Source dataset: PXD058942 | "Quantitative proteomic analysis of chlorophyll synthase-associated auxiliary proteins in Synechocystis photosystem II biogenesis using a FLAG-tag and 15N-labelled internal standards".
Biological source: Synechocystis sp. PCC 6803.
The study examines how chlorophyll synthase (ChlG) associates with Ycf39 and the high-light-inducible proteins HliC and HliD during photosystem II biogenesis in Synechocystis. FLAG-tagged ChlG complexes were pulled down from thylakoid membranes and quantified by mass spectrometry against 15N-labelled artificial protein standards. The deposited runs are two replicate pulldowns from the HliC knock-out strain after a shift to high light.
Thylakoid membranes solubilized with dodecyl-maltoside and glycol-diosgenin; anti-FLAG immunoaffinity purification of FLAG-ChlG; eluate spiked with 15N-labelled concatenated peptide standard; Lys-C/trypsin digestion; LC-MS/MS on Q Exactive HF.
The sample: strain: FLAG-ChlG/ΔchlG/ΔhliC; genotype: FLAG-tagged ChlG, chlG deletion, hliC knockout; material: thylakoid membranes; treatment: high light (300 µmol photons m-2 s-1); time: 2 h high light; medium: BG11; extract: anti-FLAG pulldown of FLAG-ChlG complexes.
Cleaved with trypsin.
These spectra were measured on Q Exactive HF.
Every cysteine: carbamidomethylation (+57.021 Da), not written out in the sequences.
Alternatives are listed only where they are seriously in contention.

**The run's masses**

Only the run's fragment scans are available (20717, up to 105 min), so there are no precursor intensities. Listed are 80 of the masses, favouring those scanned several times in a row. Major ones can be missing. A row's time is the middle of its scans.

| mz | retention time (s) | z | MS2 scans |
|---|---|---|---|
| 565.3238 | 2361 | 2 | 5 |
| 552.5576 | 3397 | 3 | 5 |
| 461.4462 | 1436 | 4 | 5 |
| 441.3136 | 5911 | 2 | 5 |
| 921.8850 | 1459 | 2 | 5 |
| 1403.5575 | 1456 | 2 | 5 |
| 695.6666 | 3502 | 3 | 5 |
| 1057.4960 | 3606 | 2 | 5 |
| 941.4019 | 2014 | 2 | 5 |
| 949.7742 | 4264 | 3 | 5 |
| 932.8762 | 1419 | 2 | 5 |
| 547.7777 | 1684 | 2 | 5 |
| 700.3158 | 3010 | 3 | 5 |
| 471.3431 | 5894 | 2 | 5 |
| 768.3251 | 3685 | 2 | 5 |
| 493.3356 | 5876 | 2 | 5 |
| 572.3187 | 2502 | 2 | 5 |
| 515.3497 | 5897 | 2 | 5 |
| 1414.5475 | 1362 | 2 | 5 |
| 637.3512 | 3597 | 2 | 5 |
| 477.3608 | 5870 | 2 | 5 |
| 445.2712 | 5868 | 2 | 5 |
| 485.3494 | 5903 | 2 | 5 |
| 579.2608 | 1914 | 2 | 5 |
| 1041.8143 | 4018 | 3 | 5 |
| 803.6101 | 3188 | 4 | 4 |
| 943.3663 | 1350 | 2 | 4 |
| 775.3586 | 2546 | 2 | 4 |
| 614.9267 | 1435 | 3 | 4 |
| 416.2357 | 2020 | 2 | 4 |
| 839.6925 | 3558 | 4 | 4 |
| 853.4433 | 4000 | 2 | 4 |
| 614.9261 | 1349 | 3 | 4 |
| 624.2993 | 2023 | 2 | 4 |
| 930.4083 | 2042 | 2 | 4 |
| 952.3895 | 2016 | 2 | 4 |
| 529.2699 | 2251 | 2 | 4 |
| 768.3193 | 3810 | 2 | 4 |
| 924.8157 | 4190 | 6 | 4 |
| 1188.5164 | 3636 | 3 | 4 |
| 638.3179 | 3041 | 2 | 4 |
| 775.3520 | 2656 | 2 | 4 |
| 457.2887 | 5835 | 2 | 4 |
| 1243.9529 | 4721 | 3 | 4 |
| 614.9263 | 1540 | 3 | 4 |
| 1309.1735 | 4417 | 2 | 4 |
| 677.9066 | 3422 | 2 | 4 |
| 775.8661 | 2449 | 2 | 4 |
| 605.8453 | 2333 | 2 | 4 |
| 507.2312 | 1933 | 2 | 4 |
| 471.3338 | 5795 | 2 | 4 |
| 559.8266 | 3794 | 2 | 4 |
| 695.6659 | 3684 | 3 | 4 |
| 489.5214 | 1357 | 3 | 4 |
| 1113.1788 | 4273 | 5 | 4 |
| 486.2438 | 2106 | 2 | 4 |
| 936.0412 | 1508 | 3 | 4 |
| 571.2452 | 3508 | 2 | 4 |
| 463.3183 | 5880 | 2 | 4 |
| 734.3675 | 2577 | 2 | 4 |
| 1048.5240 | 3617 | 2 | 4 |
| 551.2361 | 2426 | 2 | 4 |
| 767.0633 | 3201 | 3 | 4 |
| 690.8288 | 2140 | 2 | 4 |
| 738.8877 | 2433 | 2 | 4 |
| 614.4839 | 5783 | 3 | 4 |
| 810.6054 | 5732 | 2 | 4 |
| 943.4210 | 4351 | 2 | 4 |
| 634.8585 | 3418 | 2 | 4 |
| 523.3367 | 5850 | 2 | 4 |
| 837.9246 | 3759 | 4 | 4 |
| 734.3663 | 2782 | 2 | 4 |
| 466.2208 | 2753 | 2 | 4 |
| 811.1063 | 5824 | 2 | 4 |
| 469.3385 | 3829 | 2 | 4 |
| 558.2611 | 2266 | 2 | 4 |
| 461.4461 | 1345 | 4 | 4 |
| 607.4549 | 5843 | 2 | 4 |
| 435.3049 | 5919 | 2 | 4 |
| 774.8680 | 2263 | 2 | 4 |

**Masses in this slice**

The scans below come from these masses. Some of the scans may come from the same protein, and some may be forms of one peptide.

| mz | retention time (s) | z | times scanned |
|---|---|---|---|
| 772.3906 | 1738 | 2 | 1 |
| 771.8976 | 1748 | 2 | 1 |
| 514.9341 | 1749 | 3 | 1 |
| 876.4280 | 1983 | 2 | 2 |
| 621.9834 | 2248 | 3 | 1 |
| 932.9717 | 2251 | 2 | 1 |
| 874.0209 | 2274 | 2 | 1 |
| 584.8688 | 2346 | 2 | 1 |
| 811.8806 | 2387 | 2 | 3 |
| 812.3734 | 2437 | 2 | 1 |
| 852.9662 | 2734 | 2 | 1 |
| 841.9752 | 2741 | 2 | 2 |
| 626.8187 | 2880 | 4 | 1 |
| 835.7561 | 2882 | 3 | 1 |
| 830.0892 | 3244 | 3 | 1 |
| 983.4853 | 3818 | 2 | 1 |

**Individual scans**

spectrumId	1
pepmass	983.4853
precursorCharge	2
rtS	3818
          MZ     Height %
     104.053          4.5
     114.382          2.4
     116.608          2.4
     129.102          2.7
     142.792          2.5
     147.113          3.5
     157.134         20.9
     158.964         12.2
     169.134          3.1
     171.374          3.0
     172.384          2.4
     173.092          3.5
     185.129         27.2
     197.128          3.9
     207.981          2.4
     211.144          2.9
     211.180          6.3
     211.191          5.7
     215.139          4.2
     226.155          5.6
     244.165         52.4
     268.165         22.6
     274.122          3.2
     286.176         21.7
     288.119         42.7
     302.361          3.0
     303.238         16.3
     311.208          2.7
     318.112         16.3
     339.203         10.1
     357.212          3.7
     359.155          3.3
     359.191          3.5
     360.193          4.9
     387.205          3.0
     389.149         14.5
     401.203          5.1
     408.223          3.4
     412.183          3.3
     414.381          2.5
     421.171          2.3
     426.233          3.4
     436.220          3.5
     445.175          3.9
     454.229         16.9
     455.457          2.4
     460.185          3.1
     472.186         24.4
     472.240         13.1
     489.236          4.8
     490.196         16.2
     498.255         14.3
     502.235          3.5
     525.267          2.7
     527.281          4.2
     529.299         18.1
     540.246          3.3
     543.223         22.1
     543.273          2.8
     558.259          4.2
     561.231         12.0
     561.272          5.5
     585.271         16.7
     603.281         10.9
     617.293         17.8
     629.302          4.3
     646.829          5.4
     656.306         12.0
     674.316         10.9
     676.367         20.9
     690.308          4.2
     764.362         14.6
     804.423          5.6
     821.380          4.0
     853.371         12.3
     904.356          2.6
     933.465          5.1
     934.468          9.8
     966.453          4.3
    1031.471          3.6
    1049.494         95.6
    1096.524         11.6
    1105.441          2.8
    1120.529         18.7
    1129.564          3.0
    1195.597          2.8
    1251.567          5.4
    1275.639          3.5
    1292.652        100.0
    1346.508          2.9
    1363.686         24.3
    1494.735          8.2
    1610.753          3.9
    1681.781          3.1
First choice: ALTADMAPVYEQFGLDPK [high, 99%]
Source protein: Photosystem II assembly factor Ycf39 (ycf39, P74429)
Fragment ions: y11 1292.65; y2 244.17; int TAD 288.12; b2 185.13; y12 1363.69; b3-H2O 268.17; b3 286.18; y6 676.37; a2 157.13; y5 529.30; int PVYEQ 617.29; b5-H2O 454.23; b6-H2O 585.27; int ADM 318.11; int PVYEQF 764.36; int ADMA 389.15; b5 472.24; b7-H2O 656.31; y9 1096.52; b6 603.28; b7 674.32; b4-H2O 339.20; y13 1494.74; y2-H2O 226.16; y7 804.42; y11++ 646.83; int LTAD 401.20; y8 933.47; int PVY 360.19; int PVYE 489.24; Imm-M 104.05; int LT 215.14; int PV 197.13; b4 357.21; y1 147.11; int TA 173.09; y3 359.19; int PV-CO 169.13; y10 1195.60; y1-H2O 129.10; int YEQ 421.17

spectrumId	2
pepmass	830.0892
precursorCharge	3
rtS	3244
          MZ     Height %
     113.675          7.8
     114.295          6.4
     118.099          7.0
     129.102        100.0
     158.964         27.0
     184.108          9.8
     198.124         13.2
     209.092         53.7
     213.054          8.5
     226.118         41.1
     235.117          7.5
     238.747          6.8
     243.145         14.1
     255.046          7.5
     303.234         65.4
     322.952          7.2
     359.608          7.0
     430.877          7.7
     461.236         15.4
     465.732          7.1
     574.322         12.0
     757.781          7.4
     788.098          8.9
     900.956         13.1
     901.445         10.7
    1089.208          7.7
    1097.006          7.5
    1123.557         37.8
First choice: NKPTFTPHMDTGDFVIIINAEK [low, 60%]; or anything else [low, 40%]
Source protein: Large ribosomal subunit protein uL13 (rplM, P73294), if the peptide is right
Fragment ions: y1-H2O 129.10; b2-NH3 226.12; y20++ 1123.56; y4 461.24; b2 243.15; y5 574.32; b16++ 901.45

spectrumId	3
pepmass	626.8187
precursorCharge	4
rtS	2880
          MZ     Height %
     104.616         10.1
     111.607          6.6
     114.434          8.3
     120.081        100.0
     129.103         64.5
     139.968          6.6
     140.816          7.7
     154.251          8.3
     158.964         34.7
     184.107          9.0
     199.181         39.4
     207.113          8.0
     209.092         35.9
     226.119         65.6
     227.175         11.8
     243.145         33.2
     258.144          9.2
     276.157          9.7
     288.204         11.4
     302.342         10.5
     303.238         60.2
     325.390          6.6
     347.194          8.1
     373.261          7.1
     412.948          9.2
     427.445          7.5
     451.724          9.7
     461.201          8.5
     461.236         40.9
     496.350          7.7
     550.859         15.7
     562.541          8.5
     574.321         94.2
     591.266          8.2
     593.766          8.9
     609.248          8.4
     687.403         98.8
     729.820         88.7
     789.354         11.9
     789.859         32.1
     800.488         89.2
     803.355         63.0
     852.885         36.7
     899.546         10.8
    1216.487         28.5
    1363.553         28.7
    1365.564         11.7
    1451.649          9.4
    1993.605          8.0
First choice: NKPTFTPHM(+15.99)DTGDFVIIINAEK [fairly high, 90%]
Source protein: Large ribosomal subunit protein uL13 (rplM, P73294)
Fragment ions: Imm-F 120.08; y6 687.40; y5 574.32; y7 800.49; b13++ 729.82; b2-NH3 226.12; y1-H2O 129.10; b14++ 803.36; y4 461.24; int II-CO 199.18; b15++ 852.89; b2 243.15; int II 227.18; y8 899.55; y2 276.16; y2-H2O 258.14; y3 347.19

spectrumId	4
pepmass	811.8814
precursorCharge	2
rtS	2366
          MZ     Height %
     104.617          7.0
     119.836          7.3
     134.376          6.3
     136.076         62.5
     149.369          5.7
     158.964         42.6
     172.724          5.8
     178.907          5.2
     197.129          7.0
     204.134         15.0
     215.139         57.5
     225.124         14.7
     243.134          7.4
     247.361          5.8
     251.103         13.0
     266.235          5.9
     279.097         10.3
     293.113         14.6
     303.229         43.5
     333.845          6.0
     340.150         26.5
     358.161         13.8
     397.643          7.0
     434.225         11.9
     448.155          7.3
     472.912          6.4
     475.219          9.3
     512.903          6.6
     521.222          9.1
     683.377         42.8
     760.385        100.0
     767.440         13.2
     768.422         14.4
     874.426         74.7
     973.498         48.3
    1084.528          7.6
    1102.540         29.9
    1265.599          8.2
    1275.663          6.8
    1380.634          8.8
First choice: ELDYEVNPTQTEGK [high, 99%]
Source protein: Photosystem II assembly factor Ycf39 (ycf39, P74429)
Fragment ions: y7 760.39; y8 874.43; Imm-Y 136.08; a2 215.14; y9 973.50; y10 1102.54; b3-H2O 340.15; y2 204.13; b2-H2O 225.12; int YE 293.11; b3 358.16; int DY-CO 251.10; y4 434.23; int DY 279.10; b4 521.22; y12 1380.63; y11 1265.60; y10-H2O 1084.53; b2 243.13

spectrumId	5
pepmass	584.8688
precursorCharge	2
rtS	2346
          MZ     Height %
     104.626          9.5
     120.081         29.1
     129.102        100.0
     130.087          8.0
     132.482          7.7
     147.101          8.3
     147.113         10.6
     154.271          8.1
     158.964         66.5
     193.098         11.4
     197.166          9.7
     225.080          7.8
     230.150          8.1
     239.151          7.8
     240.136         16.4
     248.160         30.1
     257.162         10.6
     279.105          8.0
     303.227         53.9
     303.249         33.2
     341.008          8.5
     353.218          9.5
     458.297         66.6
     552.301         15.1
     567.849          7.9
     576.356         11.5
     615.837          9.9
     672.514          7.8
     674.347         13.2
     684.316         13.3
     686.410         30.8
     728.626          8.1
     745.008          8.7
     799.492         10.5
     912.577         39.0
First choice: KQLIEVPLTK [high, 99%]
Source protein: Small ribosomal subunit protein uS5 (rpsE, P73304)
Fragment ions: y1-H2O 129.10; y4 458.30; y8 912.58; y6 686.41; y2 248.16; b2-NH3 240.14; parent-NH3++ 576.36; y1 147.11; b2 257.16; y7 799.49; b3-NH3 353.22; y2-H2O 230.15; y1-NH3 130.09; b2-H2O 239.15

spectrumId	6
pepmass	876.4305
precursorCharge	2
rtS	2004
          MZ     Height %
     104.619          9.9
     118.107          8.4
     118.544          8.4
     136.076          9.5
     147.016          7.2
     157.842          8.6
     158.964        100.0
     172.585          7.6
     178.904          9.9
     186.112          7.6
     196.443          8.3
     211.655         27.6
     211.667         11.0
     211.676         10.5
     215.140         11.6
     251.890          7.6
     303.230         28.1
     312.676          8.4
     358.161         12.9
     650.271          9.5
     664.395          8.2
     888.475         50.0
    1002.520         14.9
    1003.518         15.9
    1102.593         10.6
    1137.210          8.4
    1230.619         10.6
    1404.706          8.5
First choice: ELDYEVNPTQTEGKK at M+1 [fairly high, 90%]
Source protein: Photosystem II assembly factor Ycf39 (ycf39, P74429)
Fragment ions: y8 888.48; y9 13C 1003.52; y9 1002.52; b3 358.16; a2 215.14; y11 1230.62; Imm-Y 136.08; b5 650.27

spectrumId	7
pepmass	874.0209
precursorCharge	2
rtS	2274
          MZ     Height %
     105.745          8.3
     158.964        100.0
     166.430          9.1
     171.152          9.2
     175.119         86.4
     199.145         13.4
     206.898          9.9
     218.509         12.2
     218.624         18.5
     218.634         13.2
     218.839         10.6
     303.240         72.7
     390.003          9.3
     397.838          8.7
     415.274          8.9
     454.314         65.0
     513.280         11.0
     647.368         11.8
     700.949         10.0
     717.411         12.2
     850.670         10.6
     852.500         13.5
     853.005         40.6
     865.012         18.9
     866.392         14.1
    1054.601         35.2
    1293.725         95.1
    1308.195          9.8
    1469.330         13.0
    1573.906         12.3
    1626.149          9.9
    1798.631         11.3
First choice: VVVRPAAPGTGVIAGGAVR [low, 60%]; or anything else [low, 40%]
Source protein: Small ribosomal subunit protein uS5 (rpsE, P73304), if the peptide is right
Fragment ions: y15 1293.73; y1 175.12; b4 454.31; y12 1054.60; parent-H2O++ 865.01; b2 199.15; y15++ 647.37; y6-NH3 513.28; a2 171.15

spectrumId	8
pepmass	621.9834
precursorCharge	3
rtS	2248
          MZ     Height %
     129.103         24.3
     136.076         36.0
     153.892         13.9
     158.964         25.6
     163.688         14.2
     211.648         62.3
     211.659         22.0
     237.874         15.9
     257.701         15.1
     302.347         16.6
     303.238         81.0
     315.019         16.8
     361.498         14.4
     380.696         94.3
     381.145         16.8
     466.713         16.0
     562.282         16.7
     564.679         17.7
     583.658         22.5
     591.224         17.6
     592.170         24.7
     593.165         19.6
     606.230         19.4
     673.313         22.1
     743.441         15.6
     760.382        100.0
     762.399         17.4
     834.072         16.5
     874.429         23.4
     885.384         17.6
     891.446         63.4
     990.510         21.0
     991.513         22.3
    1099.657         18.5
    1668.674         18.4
Relative to scan 4, this peptide measures about 241.18 Da heavier. Recurring here: that scan's y7 and y8. Moved by the same mass: that scan's b4 to 762.40 (b6 here).
First choice: LKELDYEVNPTQTEGK [fairly high, 90%]
Source protein: Photosystem II assembly factor Ycf39 (ycf39, P74429)
Fragment ions: y7 760.38; y7++ 380.70; b7 891.45; Imm-Y 136.08; y1-H2O 129.10; y8 874.43; b8 13C 991.51; b8 990.51; b6 762.40; y5 562.28

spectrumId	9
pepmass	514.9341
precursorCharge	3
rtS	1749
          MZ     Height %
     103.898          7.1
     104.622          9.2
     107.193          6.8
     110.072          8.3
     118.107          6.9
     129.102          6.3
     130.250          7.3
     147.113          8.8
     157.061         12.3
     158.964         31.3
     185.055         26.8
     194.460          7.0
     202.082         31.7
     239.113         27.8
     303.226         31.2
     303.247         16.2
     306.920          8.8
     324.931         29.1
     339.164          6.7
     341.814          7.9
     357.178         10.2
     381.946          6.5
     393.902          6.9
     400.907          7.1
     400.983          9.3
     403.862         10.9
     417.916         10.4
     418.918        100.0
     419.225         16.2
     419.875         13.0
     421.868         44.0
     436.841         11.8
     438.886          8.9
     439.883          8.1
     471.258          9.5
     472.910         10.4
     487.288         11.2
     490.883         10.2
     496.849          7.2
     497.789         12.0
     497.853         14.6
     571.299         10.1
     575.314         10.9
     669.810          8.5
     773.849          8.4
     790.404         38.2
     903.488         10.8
First choice: SNSITHITNGVSGGAK [fairly high, 90%]
Source protein: Small ribosomal subunit protein uS5 (rpsE, P73304)
Fragment ions: y9 790.40; b2 202.08; b2-NH3 185.06; y5 419.23; y7 575.31; y10 903.49; y12++ 571.30; y1 147.11; Imm-H 110.07; y1-H2O 129.10

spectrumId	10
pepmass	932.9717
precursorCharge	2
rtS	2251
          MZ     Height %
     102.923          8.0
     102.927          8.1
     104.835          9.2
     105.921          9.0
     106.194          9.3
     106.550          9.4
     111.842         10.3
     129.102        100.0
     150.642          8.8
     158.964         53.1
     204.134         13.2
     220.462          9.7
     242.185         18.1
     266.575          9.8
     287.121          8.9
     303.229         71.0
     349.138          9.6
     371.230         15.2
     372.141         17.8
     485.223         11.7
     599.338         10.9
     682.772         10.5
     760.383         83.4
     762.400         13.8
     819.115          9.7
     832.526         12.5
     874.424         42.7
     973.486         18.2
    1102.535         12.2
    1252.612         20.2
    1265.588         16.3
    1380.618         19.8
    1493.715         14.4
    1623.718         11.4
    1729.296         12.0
First choice: LKELDYEVNPTQTEGK at M+1 [high, 99%]
Source protein: Photosystem II assembly factor Ycf39 (ycf39, P74429)
Fragment ions: y1-H2O 129.10; y7 760.38; y8 874.42; y12 1380.62; y9 973.49; b2 242.19; y11 1265.59; b3 371.23; y13 1493.72; b6 762.40; y2 204.13; y10 1102.54; b5 599.34

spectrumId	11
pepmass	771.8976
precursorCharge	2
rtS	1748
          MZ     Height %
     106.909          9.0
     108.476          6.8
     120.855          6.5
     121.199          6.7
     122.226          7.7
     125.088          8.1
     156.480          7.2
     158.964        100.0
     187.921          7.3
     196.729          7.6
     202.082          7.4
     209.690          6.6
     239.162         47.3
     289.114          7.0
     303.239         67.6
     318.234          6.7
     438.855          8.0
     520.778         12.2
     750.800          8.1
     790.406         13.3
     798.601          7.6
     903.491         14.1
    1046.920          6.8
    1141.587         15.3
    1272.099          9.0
The same neutral mass as scan 9, at another charge and at about the same time. Recurring here: that scan's b2, y9 and y10.
First choice: SNSITHITNGVSGGAK [fairly high, 90%]
Source protein: Small ribosomal subunit protein uS5 (rpsE, P73304)
Fragment ions: y12 1141.59; y10 903.49; y9 790.41; y11++ 520.78; b2 202.08; b3 289.11

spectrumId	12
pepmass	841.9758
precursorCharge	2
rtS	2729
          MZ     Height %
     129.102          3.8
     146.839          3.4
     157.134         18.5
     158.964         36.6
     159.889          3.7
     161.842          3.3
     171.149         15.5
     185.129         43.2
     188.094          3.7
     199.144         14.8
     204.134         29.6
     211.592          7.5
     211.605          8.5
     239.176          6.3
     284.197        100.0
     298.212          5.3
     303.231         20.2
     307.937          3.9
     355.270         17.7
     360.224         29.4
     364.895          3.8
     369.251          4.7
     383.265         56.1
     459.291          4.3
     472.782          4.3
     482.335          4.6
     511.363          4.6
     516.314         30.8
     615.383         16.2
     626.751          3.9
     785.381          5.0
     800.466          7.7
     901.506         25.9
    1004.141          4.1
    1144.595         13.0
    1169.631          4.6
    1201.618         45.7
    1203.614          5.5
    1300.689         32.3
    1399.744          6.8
First choice: AIVVVGNETGQVGVGVGK [high, 99%]
Source protein: Small ribosomal subunit protein uS5 (rpsE, P73304)
Fragment ions: b3 284.20; b4 383.27; y13 1201.62; b2 185.13; y14 1300.69; y6 516.31; y2 204.13; y4 360.22; y10 901.51; a2 157.13; a4 355.27; y7 615.38; int VV-CO 171.15; int VV 199.14; y12 1144.60; y9 800.47; y15 1399.74; int VVV 298.21; b5 482.34; y5 459.29; y1-H2O 129.10

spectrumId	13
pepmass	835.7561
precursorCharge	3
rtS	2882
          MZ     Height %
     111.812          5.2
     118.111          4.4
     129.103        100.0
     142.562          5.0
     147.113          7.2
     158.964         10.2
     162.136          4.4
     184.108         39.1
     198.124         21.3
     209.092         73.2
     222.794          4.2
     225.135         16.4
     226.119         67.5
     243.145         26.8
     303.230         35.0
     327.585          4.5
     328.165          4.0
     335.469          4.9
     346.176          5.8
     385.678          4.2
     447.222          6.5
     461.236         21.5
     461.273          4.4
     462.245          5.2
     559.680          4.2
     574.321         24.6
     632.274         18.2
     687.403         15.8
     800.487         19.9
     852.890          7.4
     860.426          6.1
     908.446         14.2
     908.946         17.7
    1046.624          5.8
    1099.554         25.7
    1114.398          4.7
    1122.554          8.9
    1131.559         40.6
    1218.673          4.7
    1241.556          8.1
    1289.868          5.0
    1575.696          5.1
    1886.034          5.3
First choice: NKPTFTPHM(+15.99)DTGDFVIIINAEK at M+1 [fairly high, 90%]
Source protein: Large ribosomal subunit protein uL13 (rplM, P73294)
Fragment ions: y1-H2O 129.10; b2-NH3 226.12; y20++ 1131.56; b2 243.15; y20-CH4SO++ 1099.55; y5 574.32; y4 461.24; y7 800.49; y16++ 13C 908.95; b2-H2O 225.14; y6 687.40; y16++ 908.45; y20-H2O++ 1122.55; b15++ 852.89; y1 147.11; int PTFT 447.22; y9 1046.62; int PTF 346.18; b8++ 462.25; y11 1218.67; int PTF-H2O 328.17

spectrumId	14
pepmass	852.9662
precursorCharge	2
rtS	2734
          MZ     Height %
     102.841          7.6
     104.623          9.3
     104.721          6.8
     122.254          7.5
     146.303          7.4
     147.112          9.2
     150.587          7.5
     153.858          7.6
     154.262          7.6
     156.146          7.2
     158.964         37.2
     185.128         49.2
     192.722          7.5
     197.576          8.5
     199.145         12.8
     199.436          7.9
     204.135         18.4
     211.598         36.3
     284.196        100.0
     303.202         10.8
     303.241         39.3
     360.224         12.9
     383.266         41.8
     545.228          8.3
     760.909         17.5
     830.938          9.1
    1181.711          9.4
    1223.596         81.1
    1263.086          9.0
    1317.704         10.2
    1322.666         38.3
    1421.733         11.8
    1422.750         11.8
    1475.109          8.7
First choice: AIVVVGNETGQVGVGVGK with a sodium ion in place of a proton (+21.982 Da) (unlocalised) [low, 40%]; or anything else [low, 60%]
Source protein: Small ribosomal subunit protein uS5 (rpsE, P73304), if the peptide is right
Fragment ions: b3 284.20; y13 1223.60; b2 185.13; b4 383.27; y14 1322.67; y2 204.14; y16++ 760.91; y4 360.22; int VV 199.15; y15 1421.73; y3 303.20; y1 147.11

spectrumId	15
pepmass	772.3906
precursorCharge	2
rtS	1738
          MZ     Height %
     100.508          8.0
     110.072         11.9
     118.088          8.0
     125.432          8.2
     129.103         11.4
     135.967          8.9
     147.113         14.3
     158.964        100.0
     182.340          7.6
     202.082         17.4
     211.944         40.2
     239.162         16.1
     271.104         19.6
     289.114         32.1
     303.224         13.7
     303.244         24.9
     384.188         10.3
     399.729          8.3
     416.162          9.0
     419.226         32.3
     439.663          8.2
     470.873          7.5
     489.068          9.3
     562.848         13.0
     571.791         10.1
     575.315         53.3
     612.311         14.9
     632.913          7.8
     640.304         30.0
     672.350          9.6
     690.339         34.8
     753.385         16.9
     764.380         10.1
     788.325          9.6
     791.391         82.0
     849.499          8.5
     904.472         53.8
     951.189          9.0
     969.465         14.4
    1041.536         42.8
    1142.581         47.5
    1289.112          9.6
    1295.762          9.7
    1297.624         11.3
Against scan 11, this peptide measures about 0.99 Da heavier. The peaks in common include scan 11's b2 and b3. Shifted by that mass: scan 11's y9 to 791.39, y10 to 904.47, y12 to 1142.58.
First choice: SNSITHITN(+0.98)GVSGGAK [high, 99%]
Source protein: Small ribosomal subunit protein uS5 (rpsE, P73304)
Fragment ions: y9 791.39; y10 904.47; y7 575.32; y12 1142.58; y11 1041.54; y8 690.34; y5 419.23; b3 289.11; b6 640.30; b3-H2O 271.10; b2 202.08; b7 753.39; a6 612.31; b9 969.47; y1 147.11; Imm-H 110.07; y1-H2O 129.10; b4-H2O 384.19; y12++ 571.79

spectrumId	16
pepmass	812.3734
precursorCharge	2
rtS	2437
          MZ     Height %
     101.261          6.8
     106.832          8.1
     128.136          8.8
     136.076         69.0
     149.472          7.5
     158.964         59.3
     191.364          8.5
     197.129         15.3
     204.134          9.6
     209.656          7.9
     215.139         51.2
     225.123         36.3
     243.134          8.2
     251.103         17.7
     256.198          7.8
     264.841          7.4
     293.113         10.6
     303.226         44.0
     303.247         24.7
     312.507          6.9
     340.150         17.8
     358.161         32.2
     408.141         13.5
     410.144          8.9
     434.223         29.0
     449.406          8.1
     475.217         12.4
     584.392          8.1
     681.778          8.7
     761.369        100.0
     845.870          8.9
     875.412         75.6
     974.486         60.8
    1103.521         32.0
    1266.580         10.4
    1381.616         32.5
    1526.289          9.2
Compared with scan 4, the neutral mass is about 0.98 Da heavier. Shared peaks include scan 4's b2, b3, y2 and y4. Shifted by that mass: that scan's y7 to 761.37, y8 to 875.41, y9 to 974.49, y10 to 1103.52, y11 to 1266.58.
First choice: ELDYEVNPTQ(+0.98)TEGK [fairly high, 95%]
Source protein: Photosystem II assembly factor Ycf39 (ycf39, P74429)
Fragment ions: y7 761.37; y8 875.41; Imm-Y 136.08; y9 974.49; a2 215.14; b2-H2O 225.12; y12 1381.62; b3 358.16; y10 1103.52; y4 434.22; b3-H2O 340.15; int DYE 408.14; int YE 293.11; y11 1266.58; y2 204.13; b2 243.13

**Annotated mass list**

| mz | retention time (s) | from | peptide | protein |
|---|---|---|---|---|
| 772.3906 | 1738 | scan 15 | SNSITHITN(+0.98)GVSGGAK | rpsE |
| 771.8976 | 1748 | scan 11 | SNSITHITNGVSGGAK | rpsE |
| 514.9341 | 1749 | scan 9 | SNSITHITNGVSGGAK | rpsE |
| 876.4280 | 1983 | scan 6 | ELDYEVNPTQTEGKK at M+1 | ycf39 |
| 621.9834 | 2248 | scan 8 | LKELDYEVNPTQTEGK | ycf39 |
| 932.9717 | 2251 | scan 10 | LKELDYEVNPTQTEGK at M+1 | ycf39 |
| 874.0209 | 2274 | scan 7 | VVVRPAAPGTGVIAGGAVR (uncertain) | rpsE, if the peptide is right |
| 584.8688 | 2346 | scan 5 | KQLIEVPLTK | rpsE |
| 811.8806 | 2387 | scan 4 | ELDYEVNPTQTEGK | ycf39 |
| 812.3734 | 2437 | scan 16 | ELDYEVNPTQ(+0.98)TEGK | ycf39 |
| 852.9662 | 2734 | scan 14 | AIVVVGNETGQVGVGVGK with a sodium ion in place of a proton (+21.982 Da) (unlocalised) (only a guess) | rpsE, if the peptide is right |
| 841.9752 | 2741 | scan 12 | AIVVVGNETGQVGVGVGK | rpsE |
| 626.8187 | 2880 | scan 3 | NKPTFTPHM(+15.99)DTGDFVIIINAEK | rplM |
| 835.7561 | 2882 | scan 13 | NKPTFTPHM(+15.99)DTGDFVIIINAEK at M+1 | rplM |
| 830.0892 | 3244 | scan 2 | NKPTFTPHMDTGDFVIIINAEK (uncertain) | rplM, if the peptide is right |
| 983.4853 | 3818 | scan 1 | ALTADMAPVYEQFGLDPK | ycf39 |

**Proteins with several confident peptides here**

- Scans 1, 4, 6, 8, 10 and 16: 4 peptides of Photosystem II assembly factor Ycf39 (ycf39, P74429). These scans cover residues 266-283 and 303-319 of its 326 residues.
- Scans 5, 9, 11, 12 and 15: 3 peptides of Small ribosomal subunit protein uS5 (rpsE, P73304). These scans cover residues 41-58 and 75-100 of its 173 residues. Scans 7 and 14 may belong here too.